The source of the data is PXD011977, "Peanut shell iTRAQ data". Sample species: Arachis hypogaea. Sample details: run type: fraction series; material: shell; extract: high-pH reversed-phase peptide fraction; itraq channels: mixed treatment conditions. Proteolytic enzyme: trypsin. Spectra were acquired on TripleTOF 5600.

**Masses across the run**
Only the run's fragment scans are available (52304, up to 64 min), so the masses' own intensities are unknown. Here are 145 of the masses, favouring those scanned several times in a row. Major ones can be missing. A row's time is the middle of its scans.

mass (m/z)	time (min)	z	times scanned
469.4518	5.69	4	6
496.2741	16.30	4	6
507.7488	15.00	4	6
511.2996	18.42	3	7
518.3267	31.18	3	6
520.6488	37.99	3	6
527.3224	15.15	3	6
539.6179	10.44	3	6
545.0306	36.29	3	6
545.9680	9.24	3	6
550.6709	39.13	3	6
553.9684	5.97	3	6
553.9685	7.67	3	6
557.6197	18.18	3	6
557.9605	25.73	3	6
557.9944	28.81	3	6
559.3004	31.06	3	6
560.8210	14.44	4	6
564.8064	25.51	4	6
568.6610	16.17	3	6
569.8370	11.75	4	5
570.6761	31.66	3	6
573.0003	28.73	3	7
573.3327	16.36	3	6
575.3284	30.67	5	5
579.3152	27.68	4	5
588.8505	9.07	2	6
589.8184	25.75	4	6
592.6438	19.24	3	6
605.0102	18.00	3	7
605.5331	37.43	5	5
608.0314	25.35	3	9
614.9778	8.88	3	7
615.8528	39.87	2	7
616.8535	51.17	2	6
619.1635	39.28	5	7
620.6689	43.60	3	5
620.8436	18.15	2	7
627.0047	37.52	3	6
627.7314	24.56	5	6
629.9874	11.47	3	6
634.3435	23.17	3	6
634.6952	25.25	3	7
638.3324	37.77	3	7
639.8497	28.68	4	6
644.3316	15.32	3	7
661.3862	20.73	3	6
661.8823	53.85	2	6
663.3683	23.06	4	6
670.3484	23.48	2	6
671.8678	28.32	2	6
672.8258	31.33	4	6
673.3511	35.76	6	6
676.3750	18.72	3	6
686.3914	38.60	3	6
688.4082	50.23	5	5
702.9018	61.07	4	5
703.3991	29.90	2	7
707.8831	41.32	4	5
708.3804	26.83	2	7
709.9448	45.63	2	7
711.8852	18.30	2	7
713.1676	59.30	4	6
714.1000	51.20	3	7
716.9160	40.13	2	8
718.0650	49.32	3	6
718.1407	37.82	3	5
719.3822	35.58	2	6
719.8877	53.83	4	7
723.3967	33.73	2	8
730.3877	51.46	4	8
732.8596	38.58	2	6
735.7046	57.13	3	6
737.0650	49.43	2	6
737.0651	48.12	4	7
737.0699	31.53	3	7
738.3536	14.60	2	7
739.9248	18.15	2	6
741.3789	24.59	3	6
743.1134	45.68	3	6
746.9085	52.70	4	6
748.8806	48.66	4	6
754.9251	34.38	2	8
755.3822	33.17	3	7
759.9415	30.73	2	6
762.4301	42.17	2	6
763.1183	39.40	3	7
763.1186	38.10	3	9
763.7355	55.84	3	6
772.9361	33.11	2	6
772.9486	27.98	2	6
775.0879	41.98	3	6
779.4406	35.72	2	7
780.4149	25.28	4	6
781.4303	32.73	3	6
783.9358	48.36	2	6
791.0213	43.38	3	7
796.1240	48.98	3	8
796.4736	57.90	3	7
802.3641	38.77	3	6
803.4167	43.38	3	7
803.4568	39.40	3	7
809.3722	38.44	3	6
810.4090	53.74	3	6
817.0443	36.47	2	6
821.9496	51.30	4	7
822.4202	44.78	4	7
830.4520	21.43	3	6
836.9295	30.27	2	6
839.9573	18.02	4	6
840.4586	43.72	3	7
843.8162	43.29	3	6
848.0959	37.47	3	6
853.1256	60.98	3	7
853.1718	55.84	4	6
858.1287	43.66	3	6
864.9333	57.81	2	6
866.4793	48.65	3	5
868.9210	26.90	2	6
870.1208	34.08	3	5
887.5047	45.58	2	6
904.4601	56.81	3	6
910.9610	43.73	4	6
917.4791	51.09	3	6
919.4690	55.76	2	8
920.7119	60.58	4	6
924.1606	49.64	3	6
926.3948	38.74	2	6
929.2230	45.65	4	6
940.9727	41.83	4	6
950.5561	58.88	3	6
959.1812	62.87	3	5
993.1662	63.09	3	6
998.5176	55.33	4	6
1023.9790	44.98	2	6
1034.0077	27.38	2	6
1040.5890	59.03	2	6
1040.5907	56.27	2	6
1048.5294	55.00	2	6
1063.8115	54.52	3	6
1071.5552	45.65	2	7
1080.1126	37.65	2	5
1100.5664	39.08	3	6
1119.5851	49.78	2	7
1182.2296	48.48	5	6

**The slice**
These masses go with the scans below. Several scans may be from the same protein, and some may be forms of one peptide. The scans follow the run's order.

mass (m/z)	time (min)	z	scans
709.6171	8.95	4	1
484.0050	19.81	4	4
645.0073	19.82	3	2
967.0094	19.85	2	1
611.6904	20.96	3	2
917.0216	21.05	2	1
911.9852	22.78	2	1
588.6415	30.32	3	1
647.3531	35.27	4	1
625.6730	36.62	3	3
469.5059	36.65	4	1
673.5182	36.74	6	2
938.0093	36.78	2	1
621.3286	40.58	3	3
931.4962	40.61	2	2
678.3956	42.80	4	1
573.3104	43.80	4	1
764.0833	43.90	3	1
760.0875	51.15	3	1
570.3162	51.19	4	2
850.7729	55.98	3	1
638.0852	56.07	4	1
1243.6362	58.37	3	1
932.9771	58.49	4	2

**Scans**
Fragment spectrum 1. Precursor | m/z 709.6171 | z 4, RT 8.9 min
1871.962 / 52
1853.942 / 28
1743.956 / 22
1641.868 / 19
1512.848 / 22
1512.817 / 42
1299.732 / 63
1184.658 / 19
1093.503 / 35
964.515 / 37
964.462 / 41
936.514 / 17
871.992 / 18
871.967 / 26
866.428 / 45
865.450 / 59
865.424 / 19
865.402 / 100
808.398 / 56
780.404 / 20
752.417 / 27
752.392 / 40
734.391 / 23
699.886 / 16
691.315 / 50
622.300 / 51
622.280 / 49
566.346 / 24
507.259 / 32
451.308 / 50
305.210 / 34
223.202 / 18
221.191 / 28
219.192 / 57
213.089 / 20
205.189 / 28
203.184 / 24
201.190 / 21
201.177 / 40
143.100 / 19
What each peak is:
1299.732 y6
808.398 b5
1871.962 y11
622.300 b3
691.315 b4-H2O
305.210 tag ion
1853.942 y11-H2O
752.417 y4
871.967 y10 2+
566.346 y2
734.391 y4-H2O
1512.848 y8
780.404 a5
1641.868 y9
865.424 b6
Assignment: [iTRAQ8plex]-SDDSVGVETENVDK[iTRAQ8plex]GEDK[iTRAQ8plex]
Chance of being right: 0.99
Next best: -
Source protein: a variant or close relative of Pentacotripeptide-repeat region of PRORP domain-containing protein (Ahy_B09g100236, A0A444XX80)

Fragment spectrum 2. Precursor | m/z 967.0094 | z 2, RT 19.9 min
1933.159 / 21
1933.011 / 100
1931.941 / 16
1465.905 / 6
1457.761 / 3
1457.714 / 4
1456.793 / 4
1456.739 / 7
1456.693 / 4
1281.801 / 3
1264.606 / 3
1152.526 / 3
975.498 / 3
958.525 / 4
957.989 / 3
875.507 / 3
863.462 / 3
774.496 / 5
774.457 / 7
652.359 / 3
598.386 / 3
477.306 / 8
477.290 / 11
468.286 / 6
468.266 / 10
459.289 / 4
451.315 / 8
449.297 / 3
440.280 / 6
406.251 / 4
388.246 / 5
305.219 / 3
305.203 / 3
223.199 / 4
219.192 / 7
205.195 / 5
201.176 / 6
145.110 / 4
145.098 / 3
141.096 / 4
What each peak is:
1933.011 precursor
477.290 b2
451.315 y1
1456.739 y9
459.289 b2-H2O
598.386 y2
449.297 a2
1264.606 b8
957.989 precursor-H2O 2+
Assignment: [iTRAQ8plex]-TAPQC[Carbamidomethyl]LC[Carbamidomethyl]EAFK[iTRAQ8plex]
Chance of being right: 0.90
Next best: -
Source protein: Bifunctional inhibitor/plant lipid transfer protein/seed storage helical domain-containing protein (Ahy_A08g040711, A0A445C0J5)

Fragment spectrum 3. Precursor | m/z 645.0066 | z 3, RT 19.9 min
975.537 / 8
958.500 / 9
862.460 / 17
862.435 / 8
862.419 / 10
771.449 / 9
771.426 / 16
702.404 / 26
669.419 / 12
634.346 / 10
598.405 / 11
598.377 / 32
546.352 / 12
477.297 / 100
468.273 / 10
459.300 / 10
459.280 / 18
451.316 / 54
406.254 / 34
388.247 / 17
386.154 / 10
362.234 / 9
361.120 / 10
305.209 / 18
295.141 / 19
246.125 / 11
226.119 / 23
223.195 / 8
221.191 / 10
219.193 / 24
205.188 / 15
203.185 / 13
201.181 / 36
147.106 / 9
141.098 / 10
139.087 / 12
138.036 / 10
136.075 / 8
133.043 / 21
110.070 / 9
Same neutral mass as scan 2, in a different charge state and at about the same time. Shared peaks include scan 2's b2, y1 and y2.
What each peak is:
477.297 b2
451.316 y1
406.254 b1
598.377 y2
702.404 b4
226.119 internal-PQ
133.043 imm(C(cam))
459.280 b2-H2O
305.209 tag ion
546.352 a3
669.419 y3
958.500 y5
862.435 b5
975.537 b6
Assignment: [iTRAQ8plex]-TAPQC[Carbamidomethyl]LC[Carbamidomethyl]EAFK[iTRAQ8plex]
Chance of being right: 0.99
Next best: -
Source protein: Bifunctional inhibitor/plant lipid transfer protein/seed storage helical domain-containing protein (Ahy_A08g040711, A0A445C0J5)

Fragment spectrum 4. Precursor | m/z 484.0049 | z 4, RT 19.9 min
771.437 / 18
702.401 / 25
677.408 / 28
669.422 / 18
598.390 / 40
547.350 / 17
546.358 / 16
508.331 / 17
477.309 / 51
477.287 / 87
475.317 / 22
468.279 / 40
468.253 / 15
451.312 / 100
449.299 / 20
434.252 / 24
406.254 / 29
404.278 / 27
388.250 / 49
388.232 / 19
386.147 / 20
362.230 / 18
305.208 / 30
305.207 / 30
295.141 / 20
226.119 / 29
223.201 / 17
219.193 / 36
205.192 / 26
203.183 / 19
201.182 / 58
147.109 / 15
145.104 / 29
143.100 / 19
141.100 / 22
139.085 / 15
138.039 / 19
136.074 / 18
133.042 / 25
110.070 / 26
The same neutral mass as scan 3, in a different charge state and at about the same time. Shared peaks include that scan's b1, b2, b4, y1, y2 and y3.
What each peak is:
451.312 y1
477.287 b2
598.390 y2
305.208 tag ion
406.254 b1
133.042 imm(C(cam))
702.401 b4
386.147 internal-PQC[Carbamidomethyl]
449.299 a2
669.422 y3
546.358 a3
Assignment: [iTRAQ8plex]-TAPQC[Carbamidomethyl]LC[Carbamidomethyl]EAFK[iTRAQ8plex]
Chance of being right: 0.99
Next best: -
Source protein: Bifunctional inhibitor/plant lipid transfer protein/seed storage helical domain-containing protein (Ahy_A08g040711, A0A445C0J5)

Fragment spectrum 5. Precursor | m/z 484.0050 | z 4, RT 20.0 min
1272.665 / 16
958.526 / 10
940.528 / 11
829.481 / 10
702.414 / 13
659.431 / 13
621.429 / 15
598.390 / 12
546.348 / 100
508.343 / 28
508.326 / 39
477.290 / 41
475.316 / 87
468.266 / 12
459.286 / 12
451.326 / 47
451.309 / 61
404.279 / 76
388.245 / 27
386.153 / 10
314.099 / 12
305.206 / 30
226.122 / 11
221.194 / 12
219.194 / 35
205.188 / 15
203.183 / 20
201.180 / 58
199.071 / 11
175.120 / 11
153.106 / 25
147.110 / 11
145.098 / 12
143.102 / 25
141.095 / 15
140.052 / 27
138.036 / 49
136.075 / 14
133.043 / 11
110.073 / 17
The same precursor as scan 4 and at about the same time. Shared peaks include scan 4's b2, b4 and y2.
What each peak is:
546.348 a3
451.326 y1
477.290 b2
702.414 b4
598.390 y2
459.286 b2-H2O
133.043 imm(C(cam))
Assignment: [iTRAQ8plex]-TAPQC[Carbamidomethyl]LC[Carbamidomethyl]EAFK[iTRAQ8plex]
Chance of being right: 0.90
Next best: -
Source protein: Bifunctional inhibitor/plant lipid transfer protein/seed storage helical domain-containing protein (Ahy_A08g040711, A0A445C0J5)

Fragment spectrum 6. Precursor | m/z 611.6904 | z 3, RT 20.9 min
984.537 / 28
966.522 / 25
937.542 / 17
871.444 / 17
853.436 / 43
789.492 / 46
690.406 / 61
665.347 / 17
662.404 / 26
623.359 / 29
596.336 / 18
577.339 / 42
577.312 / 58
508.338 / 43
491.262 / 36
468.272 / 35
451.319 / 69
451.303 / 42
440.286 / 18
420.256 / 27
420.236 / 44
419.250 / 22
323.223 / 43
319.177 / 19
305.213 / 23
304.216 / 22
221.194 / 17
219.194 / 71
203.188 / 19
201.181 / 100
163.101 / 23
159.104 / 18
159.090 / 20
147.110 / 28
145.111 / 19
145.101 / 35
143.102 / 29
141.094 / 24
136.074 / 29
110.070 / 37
What each peak is:
451.319 y1
508.338 y2
853.436 b5-H2O
468.272 b1
136.074 imm(Y)
623.359 y3
984.537 b6
966.522 b6-H2O
305.213 tag ion
440.286 a1
596.336 b2
871.444 b5
665.347 b3-H2O
Assignment: [iTRAQ8plex]-YQSTSLLLN[Deamidated]GK[iTRAQ8plex]
Chance of being right: 0.99
Next best: -
Source protein: Coatomer subunit epsilon (Ahy_Scaffold6g107954, A0A444WP95)

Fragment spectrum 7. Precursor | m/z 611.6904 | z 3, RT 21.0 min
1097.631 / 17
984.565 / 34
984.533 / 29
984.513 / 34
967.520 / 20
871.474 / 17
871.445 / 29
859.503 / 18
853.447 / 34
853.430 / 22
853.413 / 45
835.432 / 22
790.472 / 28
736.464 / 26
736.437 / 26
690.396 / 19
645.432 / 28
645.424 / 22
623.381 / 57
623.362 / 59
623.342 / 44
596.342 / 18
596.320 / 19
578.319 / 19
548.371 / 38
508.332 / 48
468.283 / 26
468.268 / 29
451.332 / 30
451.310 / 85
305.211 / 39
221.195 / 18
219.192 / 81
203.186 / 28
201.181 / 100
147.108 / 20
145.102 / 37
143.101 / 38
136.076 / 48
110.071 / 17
The same precursor as scan 6 and at about the same time. Shared peaks include that scan's b1, b2, b5, b6, y1, y2 and y3.
What each peak is:
451.310 y1
623.362 y3
508.332 y2
136.076 imm(Y)
305.211 tag ion
984.533 b6
871.445 b5
468.283 b1
736.437 y4
853.430 b5-H2O
967.520 b6-NH3
578.319 b2-H2O
596.342 b2
1097.631 b7
Assignment: [iTRAQ8plex]-YQSTSLLLN[Deamidated]GK[iTRAQ8plex]
Chance of being right: 0.99
Next best: -
Source protein: Coatomer subunit epsilon (Ahy_Scaffold6g107954, A0A444WP95)

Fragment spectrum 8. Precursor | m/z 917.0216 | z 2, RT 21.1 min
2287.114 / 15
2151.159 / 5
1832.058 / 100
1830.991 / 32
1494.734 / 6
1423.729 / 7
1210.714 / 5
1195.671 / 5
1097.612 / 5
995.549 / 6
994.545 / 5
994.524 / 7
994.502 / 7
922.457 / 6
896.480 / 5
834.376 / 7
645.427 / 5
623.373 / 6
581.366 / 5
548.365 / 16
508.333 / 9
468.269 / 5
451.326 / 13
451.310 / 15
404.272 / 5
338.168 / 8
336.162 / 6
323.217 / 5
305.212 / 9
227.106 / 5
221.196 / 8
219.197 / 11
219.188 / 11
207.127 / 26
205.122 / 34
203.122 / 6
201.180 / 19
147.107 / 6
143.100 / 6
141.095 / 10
Same neutral mass as scan 6, at another charge and at about the same time. The peaks in common include that scan's b1, y1, y2 and y3.
What each peak is:
451.326 y1
508.333 y2
305.212 tag ion
623.373 y3
468.269 b1
1210.714 b8
1097.612 b7
Assignment: [iTRAQ8plex]-YQSTSLLLN[Deamidated]GK[iTRAQ8plex]
Chance of being right: 0.55
Next best: [iTRAQ8plex]-LPHVSVC[Carbamidomethyl]GDLK[iTRAQ8plex], 0.15; other, 0.30
The fragments do not clearly separate these candidates.
Source protein: Coatomer subunit epsilon (Ahy_Scaffold6g107954, A0A444WP95), if the peptide is right

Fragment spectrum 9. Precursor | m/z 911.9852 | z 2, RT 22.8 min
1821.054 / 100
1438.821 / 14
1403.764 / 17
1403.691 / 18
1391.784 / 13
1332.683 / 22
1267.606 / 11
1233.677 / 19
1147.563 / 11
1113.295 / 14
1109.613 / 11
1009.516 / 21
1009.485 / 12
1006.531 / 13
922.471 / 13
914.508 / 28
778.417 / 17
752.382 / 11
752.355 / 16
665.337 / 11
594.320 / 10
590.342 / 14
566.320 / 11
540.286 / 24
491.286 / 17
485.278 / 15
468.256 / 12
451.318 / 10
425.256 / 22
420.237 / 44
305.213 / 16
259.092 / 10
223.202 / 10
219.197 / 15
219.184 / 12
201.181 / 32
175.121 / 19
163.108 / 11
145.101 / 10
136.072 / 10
What each peak is:
420.237 b1
914.508 y10
1332.683 y14
175.121 y1
491.286 b2
305.213 tag ion
485.278 y5
590.342 b3
468.256 y5-NH3
Assignment: [iTRAQ8plex]-N[Deamidated]AVFGDSSALAPGGVR
Chance of being right: 0.70
Next best: other, 0.30
Source protein: Serine hydroxymethyltransferase (Ahy_B03g061764, A0A444ZRW6), if the peptide is right

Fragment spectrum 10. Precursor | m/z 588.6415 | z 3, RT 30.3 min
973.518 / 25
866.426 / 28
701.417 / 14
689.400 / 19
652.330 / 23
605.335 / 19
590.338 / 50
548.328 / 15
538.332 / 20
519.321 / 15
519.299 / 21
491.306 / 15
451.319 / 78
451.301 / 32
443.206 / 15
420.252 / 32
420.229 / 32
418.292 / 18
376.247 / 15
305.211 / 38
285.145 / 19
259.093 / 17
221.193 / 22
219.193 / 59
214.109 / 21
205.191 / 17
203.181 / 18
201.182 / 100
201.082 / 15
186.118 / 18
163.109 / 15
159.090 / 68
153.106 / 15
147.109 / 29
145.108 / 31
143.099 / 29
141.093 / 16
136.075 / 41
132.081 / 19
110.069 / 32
What each peak is:
451.319 y1
159.090 imm(W)
305.211 tag ion
866.426 b5
652.330 b3
548.328 y2-NH3
Assignment: [iTRAQ8plex]-MSEVDFWNK[iTRAQ8plex]
Chance of being right: 0.90
Next best: -
Source protein: BSD domain-containing protein (Ahy_B04g069127, A0A444ZBT0)

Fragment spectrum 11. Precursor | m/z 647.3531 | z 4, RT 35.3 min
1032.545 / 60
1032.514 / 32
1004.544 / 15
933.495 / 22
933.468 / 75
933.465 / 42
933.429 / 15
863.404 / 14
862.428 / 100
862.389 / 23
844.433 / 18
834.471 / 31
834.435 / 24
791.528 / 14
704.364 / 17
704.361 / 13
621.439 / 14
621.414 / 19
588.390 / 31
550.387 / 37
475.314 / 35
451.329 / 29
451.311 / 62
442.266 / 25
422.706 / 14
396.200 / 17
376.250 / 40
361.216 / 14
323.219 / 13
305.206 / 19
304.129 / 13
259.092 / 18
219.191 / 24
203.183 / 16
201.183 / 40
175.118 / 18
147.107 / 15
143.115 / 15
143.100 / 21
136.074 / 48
What each peak is:
862.428 b5
933.468 b6
451.311 y1
1032.545 b7
136.074 imm(Y)
550.387 y2
442.266 b1
834.435 a5
933.495 y16-NH3 2+
621.414 y3
844.433 b5-H2O
259.092 internal-EE
704.364 b3
396.200 b4 2+
1004.544 a7
791.528 y5
422.706 b5-H2O 2+
Assignment: [iTRAQ8plex]-HFDSAAVYGTEEAIGLAVK[iTRAQ8plex]
Chance of being right: 0.99
Next best: -
Source protein: NADP-dependent oxidoreductase domain-containing protein (Ahy_A05g022678, A0A445D194)

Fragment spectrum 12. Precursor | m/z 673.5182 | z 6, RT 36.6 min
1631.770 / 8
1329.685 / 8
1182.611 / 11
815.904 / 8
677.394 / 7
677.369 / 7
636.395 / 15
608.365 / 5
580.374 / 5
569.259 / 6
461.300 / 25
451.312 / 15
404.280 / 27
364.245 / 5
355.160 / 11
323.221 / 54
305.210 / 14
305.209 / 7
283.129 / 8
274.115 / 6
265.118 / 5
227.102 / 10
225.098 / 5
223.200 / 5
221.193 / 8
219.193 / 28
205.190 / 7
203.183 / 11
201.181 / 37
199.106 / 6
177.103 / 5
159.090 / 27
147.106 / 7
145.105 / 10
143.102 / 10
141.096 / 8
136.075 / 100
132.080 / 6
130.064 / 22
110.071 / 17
What each peak is: nothing assigned
Assignment: no reliable match

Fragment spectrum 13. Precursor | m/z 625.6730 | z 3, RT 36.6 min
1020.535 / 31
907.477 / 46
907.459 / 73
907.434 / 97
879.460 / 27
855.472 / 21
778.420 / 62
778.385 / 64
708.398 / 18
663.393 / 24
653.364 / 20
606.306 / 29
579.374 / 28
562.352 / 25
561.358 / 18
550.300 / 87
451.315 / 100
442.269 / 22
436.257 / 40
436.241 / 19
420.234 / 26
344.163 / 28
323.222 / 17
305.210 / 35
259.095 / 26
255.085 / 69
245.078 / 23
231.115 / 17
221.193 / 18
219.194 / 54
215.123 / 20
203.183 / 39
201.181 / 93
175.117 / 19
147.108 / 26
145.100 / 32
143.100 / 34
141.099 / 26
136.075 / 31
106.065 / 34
What each peak is:
451.315 y1
550.300 b2
907.459 b5
778.420 b4
436.257 b1
1020.535 b6
579.374 y2
879.460 a5
562.352 y2-NH3
663.393 b3
855.472 y4
Assignment: [iTRAQ8plex]-MNLDELFEQK[iTRAQ8plex]
Chance of being right: 0.99
Next best: -
Source protein: Band 7 domain-containing protein (Ahy_A05g023870, A0A445D4Q6)

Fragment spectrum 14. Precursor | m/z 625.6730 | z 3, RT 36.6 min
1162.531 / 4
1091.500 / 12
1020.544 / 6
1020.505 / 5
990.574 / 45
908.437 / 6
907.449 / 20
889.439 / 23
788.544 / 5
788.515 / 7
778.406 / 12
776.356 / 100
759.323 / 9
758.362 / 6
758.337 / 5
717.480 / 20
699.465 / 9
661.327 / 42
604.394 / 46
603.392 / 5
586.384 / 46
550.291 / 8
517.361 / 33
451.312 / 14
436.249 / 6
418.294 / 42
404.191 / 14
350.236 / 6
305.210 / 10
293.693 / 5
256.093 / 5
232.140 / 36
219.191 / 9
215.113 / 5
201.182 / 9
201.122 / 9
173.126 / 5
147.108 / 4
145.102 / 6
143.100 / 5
The same precursor as scan 13 and at about the same time. Shared peaks include that scan's b1, b2, b4, b5, b6 and y1.
What each peak is:
889.439 b5-H2O
907.449 b5
451.312 y1
778.406 b4
305.210 tag ion
550.291 b2
1020.544 b6
436.249 b1
Assignment: [iTRAQ8plex]-MNLDELFEQK[iTRAQ8plex]
Chance of being right: 0.90
Next best: -
Source protein: Band 7 domain-containing protein (Ahy_A05g023870, A0A445D4Q6)

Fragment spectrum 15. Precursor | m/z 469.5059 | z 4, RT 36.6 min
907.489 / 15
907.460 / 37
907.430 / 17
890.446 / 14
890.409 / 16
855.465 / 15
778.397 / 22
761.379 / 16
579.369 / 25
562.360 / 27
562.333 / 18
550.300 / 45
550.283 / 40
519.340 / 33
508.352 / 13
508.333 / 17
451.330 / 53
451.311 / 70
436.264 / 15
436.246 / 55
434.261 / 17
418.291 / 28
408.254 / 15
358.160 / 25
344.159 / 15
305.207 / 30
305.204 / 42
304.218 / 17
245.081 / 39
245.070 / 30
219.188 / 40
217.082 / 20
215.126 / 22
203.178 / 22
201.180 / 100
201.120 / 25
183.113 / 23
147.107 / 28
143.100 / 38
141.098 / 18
Same neutral mass as scan 13, in a different charge state and at about the same time. Shared peaks include scan 13's b1, y1, y2 and y4.
What each peak is:
451.311 y1
436.246 b1
550.283 b2
305.207 tag ion
579.369 y2
778.397 b4
562.333 y2-NH3
907.430 b5
890.409 b5-NH3
761.379 b4-NH3
408.254 a1
855.465 y4
Assignment: [iTRAQ8plex]-MNLDELFEQK[iTRAQ8plex]
Chance of being right: 0.99
Next best: -
Source protein: Band 7 domain-containing protein (Ahy_A05g023870, A0A445D4Q6)

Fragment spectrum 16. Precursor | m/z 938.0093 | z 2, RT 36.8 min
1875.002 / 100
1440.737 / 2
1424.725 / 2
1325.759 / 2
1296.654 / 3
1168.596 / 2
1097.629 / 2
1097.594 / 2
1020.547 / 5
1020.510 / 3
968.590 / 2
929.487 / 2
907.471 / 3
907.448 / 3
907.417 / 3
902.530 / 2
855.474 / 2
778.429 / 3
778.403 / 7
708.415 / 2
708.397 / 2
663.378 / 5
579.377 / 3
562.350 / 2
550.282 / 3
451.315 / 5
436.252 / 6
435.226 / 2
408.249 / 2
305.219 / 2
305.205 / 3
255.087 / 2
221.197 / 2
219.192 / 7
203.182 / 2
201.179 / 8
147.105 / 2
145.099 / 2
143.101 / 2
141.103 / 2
The same neutral mass as scan 13, at another charge and at about the same time. The peaks in common include that scan's b1, b3, b4, b5, b6, y1, y2 and y4.
What each peak is:
1875.002 precursor
778.403 b4
436.252 b1
451.315 y1
663.378 b3
1020.547 b6
1296.654 b8
907.448 b5
579.377 y2
1424.725 b9
855.474 y4
929.487 precursor-NH3 2+
968.590 y5
708.415 y3
562.350 y2-NH3
1097.629 y6
Assignment: [iTRAQ8plex]-MNLDELFEQK[iTRAQ8plex]
Chance of being right: 0.99
Next best: -
Source protein: Band 7 domain-containing protein (Ahy_A05g023870, A0A445D4Q6)

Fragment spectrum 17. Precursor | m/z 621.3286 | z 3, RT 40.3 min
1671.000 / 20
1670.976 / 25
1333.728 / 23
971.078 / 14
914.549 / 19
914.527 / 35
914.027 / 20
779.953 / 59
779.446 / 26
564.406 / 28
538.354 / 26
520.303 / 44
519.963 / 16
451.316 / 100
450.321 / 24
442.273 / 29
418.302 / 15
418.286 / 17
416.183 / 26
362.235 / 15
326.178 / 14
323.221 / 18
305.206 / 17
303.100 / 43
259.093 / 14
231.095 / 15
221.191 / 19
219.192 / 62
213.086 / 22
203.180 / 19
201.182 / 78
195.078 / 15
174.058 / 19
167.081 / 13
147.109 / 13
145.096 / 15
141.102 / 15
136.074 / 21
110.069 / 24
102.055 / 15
What each peak is:
451.316 y1
303.100 b2
538.354 y2
416.183 b3
1333.728 y11
174.058 b1
102.055 imm(E)
Assignment: [Acetyl]-MELLPGPADASSISK[iTRAQ8plex]
Chance of being right: 0.90
Next best: -
Source protein: Zinc protease PQQL-like (Ahy_B03g064719, A0A445A054)

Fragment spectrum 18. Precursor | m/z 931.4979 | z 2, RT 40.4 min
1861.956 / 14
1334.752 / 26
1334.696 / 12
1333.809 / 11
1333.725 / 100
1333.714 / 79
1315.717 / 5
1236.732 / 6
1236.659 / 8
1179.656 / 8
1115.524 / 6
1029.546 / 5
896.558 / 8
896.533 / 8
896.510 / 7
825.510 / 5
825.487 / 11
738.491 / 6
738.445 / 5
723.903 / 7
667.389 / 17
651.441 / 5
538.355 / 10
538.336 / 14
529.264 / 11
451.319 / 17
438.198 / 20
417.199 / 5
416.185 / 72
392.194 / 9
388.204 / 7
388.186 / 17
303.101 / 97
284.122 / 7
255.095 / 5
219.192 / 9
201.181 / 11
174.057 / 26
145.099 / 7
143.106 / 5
The same neutral mass as scan 17, in a different charge state and at about the same time. Recurring here: scan 17's b1, b2, b3, y1, y2 and y11.
What each peak is:
1333.725 y11
303.101 b2
416.185 b3
174.057 b1
438.198 internal-PGPAD
388.186 a3
451.319 y1
529.264 b4
538.355 y2
1179.656 y9
896.533 y6
1236.659 y10
284.122 internal-PAD
723.903 y12 2+
1315.717 y11-H2O
825.510 y5
651.441 y3
Assignment: [Acetyl]-MELLPGPADASSISK[iTRAQ8plex]
Chance of being right: 0.99
Next best: -
Source protein: Zinc protease PQQL-like (Ahy_B03g064719, A0A445A054)

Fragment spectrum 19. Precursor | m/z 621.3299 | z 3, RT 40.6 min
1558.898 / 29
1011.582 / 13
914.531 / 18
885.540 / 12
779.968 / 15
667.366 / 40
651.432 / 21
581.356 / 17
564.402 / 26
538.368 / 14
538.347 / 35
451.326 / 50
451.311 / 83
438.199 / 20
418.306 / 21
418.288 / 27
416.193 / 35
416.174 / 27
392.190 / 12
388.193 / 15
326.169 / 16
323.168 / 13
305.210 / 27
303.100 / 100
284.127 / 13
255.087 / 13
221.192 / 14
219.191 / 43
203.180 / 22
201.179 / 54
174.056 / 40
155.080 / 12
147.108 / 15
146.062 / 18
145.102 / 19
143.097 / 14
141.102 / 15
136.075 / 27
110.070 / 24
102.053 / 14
The same precursor as scan 17 and at about the same time. Recurring here: scan 17's b1, b2, b3, y1 and y2.
What each peak is:
303.100 b2
451.311 y1
174.056 b1
667.366 y11 2+
416.193 b3
538.347 y2
305.210 tag ion
651.432 y3
438.199 internal-PGPAD
146.062 a1
388.193 a3
1011.582 y7
323.168 internal-PGPA
Assignment: [Acetyl]-MELLPGPADASSISK[iTRAQ8plex]
Chance of being right: 0.99
Next best: -
Source protein: Zinc protease PQQL-like (Ahy_B03g064719, A0A445A054)

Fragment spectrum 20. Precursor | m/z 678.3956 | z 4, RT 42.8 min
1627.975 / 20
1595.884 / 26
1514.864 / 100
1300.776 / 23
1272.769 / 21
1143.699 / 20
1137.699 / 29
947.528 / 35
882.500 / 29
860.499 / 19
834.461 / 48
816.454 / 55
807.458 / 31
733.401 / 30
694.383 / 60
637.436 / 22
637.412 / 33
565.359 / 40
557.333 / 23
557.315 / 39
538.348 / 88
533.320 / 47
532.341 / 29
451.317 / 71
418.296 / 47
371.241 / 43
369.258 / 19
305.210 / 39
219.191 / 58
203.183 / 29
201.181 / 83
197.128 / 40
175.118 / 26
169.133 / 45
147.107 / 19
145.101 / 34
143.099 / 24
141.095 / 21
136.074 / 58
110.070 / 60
What each peak is:
1514.864 b8
110.070 imm(H)
694.383 y5
136.074 imm(Y)
371.241 y3
305.210 tag ion
557.315 y4
807.458 y6
1137.699 b5
175.118 y1
1300.776 b6
1272.769 a6
1627.975 b9
369.258 b1 2+
Assignment: [iTRAQ8plex]-K[iTRAQ8plex]LGTEYVDLYLIHWPVR
Chance of being right: 0.99
Next best: -
Source protein: NADP-dependent oxidoreductase domain-containing protein (Ahy_A05g022678, A0A445D194)

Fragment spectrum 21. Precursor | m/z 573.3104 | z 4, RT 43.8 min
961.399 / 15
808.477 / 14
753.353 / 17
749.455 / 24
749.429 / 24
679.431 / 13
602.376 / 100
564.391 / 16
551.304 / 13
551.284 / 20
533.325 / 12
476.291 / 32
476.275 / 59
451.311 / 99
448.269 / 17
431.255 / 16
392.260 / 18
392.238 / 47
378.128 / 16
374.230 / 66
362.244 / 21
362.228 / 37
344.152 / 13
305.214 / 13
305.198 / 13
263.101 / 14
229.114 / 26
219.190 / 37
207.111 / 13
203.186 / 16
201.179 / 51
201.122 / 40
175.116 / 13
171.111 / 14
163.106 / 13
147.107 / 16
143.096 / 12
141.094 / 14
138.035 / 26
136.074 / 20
What each peak is:
602.376 b3
451.311 y1
392.238 b1
749.455 b4
564.391 y2
378.128 internal-FDD
808.477 y4
679.431 y3
Assignment: [iTRAQ8plex]-SPIFLGSFDDVEDIK[iTRAQ8plex]
Chance of being right: 0.99
Next best: -
Source protein: Fructose-1,6-bisphosphatase, cytosolic (Ahy_A09g041677, A0A444XUH2)

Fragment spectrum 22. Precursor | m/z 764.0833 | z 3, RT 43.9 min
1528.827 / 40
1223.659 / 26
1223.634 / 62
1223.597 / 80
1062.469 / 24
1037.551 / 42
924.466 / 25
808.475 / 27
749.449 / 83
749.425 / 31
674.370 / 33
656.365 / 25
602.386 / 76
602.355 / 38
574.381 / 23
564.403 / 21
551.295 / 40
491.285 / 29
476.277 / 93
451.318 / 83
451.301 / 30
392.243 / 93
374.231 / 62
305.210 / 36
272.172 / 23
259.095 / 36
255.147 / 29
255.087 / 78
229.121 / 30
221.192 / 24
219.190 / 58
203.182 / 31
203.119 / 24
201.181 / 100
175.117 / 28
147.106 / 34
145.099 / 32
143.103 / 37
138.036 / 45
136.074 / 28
The same neutral mass as scan 21, in a different charge state and at about the same time. Shared peaks include that scan's b1, b3, b4, y1, y2 and y4.
What each peak is:
392.243 b1
749.449 b4
451.318 y1
602.386 b3
808.475 y4
574.381 a3
564.403 y2
Assignment: [iTRAQ8plex]-SPIFLGSFDDVEDIK[iTRAQ8plex]
Chance of being right: 0.90
Next best: -
Source protein: Fructose-1,6-bisphosphatase, cytosolic (Ahy_A09g041677, A0A444XUH2)

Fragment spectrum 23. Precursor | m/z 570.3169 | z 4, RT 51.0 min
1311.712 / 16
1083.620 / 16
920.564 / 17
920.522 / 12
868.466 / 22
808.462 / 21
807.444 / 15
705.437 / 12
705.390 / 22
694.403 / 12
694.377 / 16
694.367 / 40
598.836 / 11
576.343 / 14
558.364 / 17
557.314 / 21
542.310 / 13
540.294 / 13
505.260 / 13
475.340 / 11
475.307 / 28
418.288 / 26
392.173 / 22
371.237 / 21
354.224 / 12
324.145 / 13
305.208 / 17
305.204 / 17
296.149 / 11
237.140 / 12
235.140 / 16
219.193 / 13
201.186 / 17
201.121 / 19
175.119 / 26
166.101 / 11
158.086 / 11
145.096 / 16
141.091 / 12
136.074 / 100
Relative to scan 20, the neutral mass is about 432.31 Da lighter. The peaks in common include scan 20's y1, y3, y4 and y5. Shifted by that mass: that scan's b6 to 868.466 (b5 here).
What each peak is:
136.074 imm(Y)
175.119 y1
868.466 b5
371.237 y3
557.314 y4
558.364 b3-H2O
920.564 y7
1311.712 y10
1083.620 y8
694.377 y5
542.310 y8 2+
540.294 y4-NH3
Assignment: [iTRAQ8plex]-LGTEYVDLYLIHWPVR
Chance of being right: 0.99
Next best: -
Source protein: NADP-dependent oxidoreductase domain-containing protein (Ahy_A05g022678, A0A445D194)

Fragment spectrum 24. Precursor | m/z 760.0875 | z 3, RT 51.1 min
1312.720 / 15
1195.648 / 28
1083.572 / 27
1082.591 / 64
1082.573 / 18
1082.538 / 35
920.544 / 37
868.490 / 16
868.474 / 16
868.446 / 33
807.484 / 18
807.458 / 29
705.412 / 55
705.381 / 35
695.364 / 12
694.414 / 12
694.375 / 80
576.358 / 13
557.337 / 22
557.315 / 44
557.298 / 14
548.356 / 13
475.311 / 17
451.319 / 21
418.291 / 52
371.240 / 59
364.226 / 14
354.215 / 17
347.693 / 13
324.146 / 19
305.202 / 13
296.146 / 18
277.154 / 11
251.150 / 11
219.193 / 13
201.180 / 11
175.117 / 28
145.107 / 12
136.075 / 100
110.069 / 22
Same neutral mass as scan 23, at another charge and at about the same time. The peaks in common include that scan's b5, y1, y3, y4, y5 and y7.
What each peak is:
136.075 imm(Y)
694.375 y5
371.240 y3
705.412 b4
418.291 b1
557.315 y4
920.544 y7
807.458 y6
1195.648 b8
175.117 y1
110.069 imm(H)
324.146 internal-HW
1082.573 b7
354.215 y3-NH3
475.311 b2
868.474 b5
576.358 b3
347.693 y5 2+
251.150 internal-IH
277.154 internal-LY
Assignment: [iTRAQ8plex]-LGTEYVDLYLIHWPVR
Chance of being right: 0.99
Next best: -
Source protein: NADP-dependent oxidoreductase domain-containing protein (Ahy_A05g022678, A0A445D194)

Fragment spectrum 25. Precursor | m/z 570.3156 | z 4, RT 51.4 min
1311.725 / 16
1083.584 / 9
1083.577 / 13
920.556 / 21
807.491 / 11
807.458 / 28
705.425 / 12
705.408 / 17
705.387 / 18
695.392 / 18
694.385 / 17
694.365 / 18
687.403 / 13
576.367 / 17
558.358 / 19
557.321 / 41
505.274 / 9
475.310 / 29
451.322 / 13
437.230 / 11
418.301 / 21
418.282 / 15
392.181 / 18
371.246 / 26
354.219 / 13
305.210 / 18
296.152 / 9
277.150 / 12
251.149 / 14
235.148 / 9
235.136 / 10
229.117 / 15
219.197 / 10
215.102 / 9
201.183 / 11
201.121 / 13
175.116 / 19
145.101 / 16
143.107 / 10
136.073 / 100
Same precursor as scan 23 and at about the same time. The peaks in common include scan 23's y1, y3, y4, y5, y7 and y10.
What each peak is:
136.073 imm(Y)
557.321 y4
475.310 b2
807.458 y6
371.246 y3
418.301 b1
920.556 y7
175.116 y1
558.358 b3-H2O
392.181 internal-EYV
694.385 y5
705.408 b4
576.367 b3
1311.725 y10
229.117 internal-DL
251.149 internal-IH
687.403 b4-H2O
354.219 y3-NH3
437.230 internal-IHW
215.102 internal-VD
Assignment: [iTRAQ8plex]-LGTEYVDLYLIHWPVR
Chance of being right: 0.99
Next best: -
Source protein: NADP-dependent oxidoreductase domain-containing protein (Ahy_A05g022678, A0A445D194)

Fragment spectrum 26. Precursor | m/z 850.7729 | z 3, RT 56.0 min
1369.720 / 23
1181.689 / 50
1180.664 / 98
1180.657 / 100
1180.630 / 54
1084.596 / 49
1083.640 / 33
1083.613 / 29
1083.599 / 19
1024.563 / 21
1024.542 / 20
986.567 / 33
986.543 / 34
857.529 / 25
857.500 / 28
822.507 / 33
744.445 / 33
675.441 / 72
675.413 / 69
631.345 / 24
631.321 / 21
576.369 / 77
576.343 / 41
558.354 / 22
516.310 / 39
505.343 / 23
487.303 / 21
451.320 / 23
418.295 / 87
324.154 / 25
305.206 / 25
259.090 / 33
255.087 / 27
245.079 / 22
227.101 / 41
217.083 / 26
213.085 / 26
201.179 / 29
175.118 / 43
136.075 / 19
What each peak is:
1180.657 y10
418.295 b1
576.369 b3
675.441 b4
1084.596 y9 M+1
175.118 y1
516.310 y4
986.543 y8
822.507 b5
857.500 y7
324.154 internal-EPP
631.345 y5
558.354 b3-H2O
1024.563 b7
1083.599 y9
Assignment: [iTRAQ8plex]-ISAVFSDESEPPEILDEVLR as its M+1 isotope
Chance of being right: 0.99
Next best: -
Source protein: Scarecrow-like protein (Ahy_A08g039166, A0A445BVH6)

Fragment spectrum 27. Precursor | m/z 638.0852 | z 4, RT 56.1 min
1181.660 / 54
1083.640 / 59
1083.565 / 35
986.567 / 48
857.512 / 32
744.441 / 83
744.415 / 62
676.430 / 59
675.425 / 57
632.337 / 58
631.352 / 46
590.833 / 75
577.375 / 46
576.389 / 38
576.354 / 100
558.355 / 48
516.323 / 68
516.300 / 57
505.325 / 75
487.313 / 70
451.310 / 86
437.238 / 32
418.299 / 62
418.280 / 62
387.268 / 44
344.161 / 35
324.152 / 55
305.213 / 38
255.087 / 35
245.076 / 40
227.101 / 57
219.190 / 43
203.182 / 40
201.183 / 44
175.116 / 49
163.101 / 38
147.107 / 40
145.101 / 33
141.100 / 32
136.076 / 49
What each peak is:
576.354 b3
505.325 b2
590.833 y10 2+
487.313 b2-H2O
516.323 y4
418.299 b1
744.415 y6
227.101 internal-EP
675.425 b4
324.152 internal-EPP
175.116 y1
558.355 b3-H2O
986.567 y8
631.352 y5
387.268 y3
245.076 internal-DE
305.213 tag ion
857.512 y7
437.238 internal-PPEI
Assignment: [iTRAQ8plex]-ISAVFSDESEPPEILDEVLR
Chance of being right: 0.99
Next best: -
Source protein: Scarecrow-like protein (Ahy_A08g039166, A0A445BVH6)

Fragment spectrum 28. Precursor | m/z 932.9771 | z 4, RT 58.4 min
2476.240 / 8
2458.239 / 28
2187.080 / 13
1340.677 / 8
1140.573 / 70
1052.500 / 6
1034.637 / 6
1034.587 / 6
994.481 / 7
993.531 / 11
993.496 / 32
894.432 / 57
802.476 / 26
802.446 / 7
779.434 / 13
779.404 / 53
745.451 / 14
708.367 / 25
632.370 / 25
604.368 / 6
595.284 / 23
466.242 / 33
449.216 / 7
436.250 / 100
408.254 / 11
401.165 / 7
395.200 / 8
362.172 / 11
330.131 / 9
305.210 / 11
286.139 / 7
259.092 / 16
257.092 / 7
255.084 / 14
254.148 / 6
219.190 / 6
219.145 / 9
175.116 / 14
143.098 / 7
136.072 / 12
What each peak is:
436.250 b1
1140.573 y10
894.432 y8
779.404 y7
466.242 y4
993.496 y9
2458.239 b21-H2O
802.476 b5
708.367 y6
632.370 b3
595.284 y5
175.116 y1
745.451 b4
2187.080 b18-H2O
362.172 internal-FVD
408.254 a1
305.210 tag ion
395.200 y3
2476.240 b21
1340.677 y12
286.139 internal-VDA
449.216 y4-NH3
604.368 a3
Assignment: [iTRAQ8plex]-MPVLGMGTSVENRPSNETLASIFVDAIEAGYR
Chance of being right: 0.90
Next best: -
Source protein: NADP-dependent oxidoreductase domain-containing protein (Ahy_A05g022678, A0A445D194)

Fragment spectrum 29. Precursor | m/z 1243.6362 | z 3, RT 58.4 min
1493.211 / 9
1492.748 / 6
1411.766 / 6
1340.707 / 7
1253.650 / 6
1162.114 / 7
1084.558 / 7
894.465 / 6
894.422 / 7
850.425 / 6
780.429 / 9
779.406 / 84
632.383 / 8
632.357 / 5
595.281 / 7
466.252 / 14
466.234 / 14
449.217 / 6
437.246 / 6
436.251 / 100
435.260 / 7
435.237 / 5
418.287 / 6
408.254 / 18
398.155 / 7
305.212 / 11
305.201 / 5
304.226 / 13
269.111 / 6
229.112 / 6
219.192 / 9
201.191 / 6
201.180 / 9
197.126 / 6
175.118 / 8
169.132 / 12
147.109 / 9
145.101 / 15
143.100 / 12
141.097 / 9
Same neutral mass as scan 28, at another charge and at about the same time. Shared peaks include that scan's b1, b3, y1, y4, y5, y7 and y8.
What each peak is:
436.251 b1
779.406 y7
408.254 a1
466.234 y4
169.132 internal-PV-CO
305.212 tag ion
175.118 y1
632.383 b3
894.422 y8
595.281 y5
1340.707 y12
1492.748 y28 2+
197.126 internal-PV
449.217 y4-NH3
1253.650 y11
Assignment: [iTRAQ8plex]-MPVLGMGTSVENRPSNETLASIFVDAIEAGYR
Chance of being right: 0.90
Next best: -
Source protein: NADP-dependent oxidoreductase domain-containing protein (Ahy_A05g022678, A0A445D194)

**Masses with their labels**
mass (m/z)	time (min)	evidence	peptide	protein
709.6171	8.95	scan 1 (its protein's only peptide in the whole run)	[iTRAQ8plex]-SDDSVGVETENVDK[iTRAQ8plex]GEDK[iTRAQ8plex]	a variant or close relative of Pentacotripeptide-repeat region of PRORP domain-containing protein (A0A444XX80) (rests on one peptide)
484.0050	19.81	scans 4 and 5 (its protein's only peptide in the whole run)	[iTRAQ8plex]-TAPQC[Carbamidomethyl]LC[Carbamidomethyl]EAFK[iTRAQ8plex]	Bifunctional inhibitor/plant lipid transfer protein/seed storage helical domain-containing protein (A0A445C0J5) (rests on one peptide)
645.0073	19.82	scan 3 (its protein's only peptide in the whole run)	[iTRAQ8plex]-TAPQC[Carbamidomethyl]LC[Carbamidomethyl]EAFK[iTRAQ8plex]	Bifunctional inhibitor/plant lipid transfer protein/seed storage helical domain-containing protein (A0A445C0J5) (rests on one peptide)
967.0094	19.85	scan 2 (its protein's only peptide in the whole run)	[iTRAQ8plex]-TAPQC[Carbamidomethyl]LC[Carbamidomethyl]EAFK[iTRAQ8plex]	Bifunctional inhibitor/plant lipid transfer protein/seed storage helical domain-containing protein (A0A445C0J5) (rests on one peptide)
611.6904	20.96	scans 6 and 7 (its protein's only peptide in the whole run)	[iTRAQ8plex]-YQSTSLLLN[Deamidated]GK[iTRAQ8plex]	Coatomer subunit epsilon (A0A444WP95) (rests on one peptide)
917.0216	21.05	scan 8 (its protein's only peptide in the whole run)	[iTRAQ8plex]-YQSTSLLLN[Deamidated]GK[iTRAQ8plex] (uncertain)	Coatomer subunit epsilon (A0A444WP95), if the peptide is right (rests on one peptide)
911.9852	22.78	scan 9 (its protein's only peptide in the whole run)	[iTRAQ8plex]-N[Deamidated]AVFGDSSALAPGGVR (uncertain)	Serine hydroxymethyltransferase (A0A444ZRW6), if the peptide is right (rests on one peptide)
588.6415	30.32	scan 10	[iTRAQ8plex]-MSEVDFWNK[iTRAQ8plex]	BSD domain-containing protein (A0A444ZBT0)
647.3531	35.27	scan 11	[iTRAQ8plex]-HFDSAAVYGTEEAIGLAVK[iTRAQ8plex]	NADP-dependent oxidoreductase domain-containing protein (A0A445D194)
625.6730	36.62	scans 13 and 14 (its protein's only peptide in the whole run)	[iTRAQ8plex]-MNLDELFEQK[iTRAQ8plex]	Band 7 domain-containing protein (A0A445D4Q6) (rests on one peptide)
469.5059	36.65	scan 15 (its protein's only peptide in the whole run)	[iTRAQ8plex]-MNLDELFEQK[iTRAQ8plex]	Band 7 domain-containing protein (A0A445D4Q6) (rests on one peptide)
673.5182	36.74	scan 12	unknown	-
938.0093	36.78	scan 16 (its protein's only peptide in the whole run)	[iTRAQ8plex]-MNLDELFEQK[iTRAQ8plex]	Band 7 domain-containing protein (A0A445D4Q6) (rests on one peptide)
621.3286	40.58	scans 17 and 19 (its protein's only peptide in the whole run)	[Acetyl]-MELLPGPADASSISK[iTRAQ8plex]	Zinc protease PQQL-like (A0A445A054) (rests on one peptide)
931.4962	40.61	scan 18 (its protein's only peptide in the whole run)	[Acetyl]-MELLPGPADASSISK[iTRAQ8plex]	Zinc protease PQQL-like (A0A445A054) (rests on one peptide)
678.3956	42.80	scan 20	[iTRAQ8plex]-K[iTRAQ8plex]LGTEYVDLYLIHWPVR	NADP-dependent oxidoreductase domain-containing protein (A0A445D194)
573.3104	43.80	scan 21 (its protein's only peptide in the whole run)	[iTRAQ8plex]-SPIFLGSFDDVEDIK[iTRAQ8plex]	Fructose-1,6-bisphosphatase, cytosolic (A0A444XUH2) (rests on one peptide)
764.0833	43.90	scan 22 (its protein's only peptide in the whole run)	[iTRAQ8plex]-SPIFLGSFDDVEDIK[iTRAQ8plex]	Fructose-1,6-bisphosphatase, cytosolic (A0A444XUH2) (rests on one peptide)
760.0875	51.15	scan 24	[iTRAQ8plex]-LGTEYVDLYLIHWPVR	NADP-dependent oxidoreductase domain-containing protein (A0A445D194)
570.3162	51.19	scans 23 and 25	[iTRAQ8plex]-LGTEYVDLYLIHWPVR	NADP-dependent oxidoreductase domain-containing protein (A0A445D194)
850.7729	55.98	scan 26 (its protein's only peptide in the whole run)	[iTRAQ8plex]-ISAVFSDESEPPEILDEVLR as its M+1 isotope	Scarecrow-like protein (A0A445BVH6) (rests on one peptide)
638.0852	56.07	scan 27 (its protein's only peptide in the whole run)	[iTRAQ8plex]-ISAVFSDESEPPEILDEVLR	Scarecrow-like protein (A0A445BVH6) (rests on one peptide)
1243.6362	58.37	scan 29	[iTRAQ8plex]-MPVLGMGTSVENRPSNETLASIFVDAIEAGYR	NADP-dependent oxidoreductase domain-containing protein (A0A445D194)
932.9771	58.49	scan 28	[iTRAQ8plex]-MPVLGMGTSVENRPSNETLASIFVDAIEAGYR	NADP-dependent oxidoreductase domain-containing protein (A0A445D194)

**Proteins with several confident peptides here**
- Scans 11, 20, 23, 24, 25, 28 and 29: 4 peptides of NADP-dependent oxidoreductase domain-containing protein (Ahy_A05g022678, A0A445D194). These scans cover residues 17-67 and 107-123 of its 627 residues.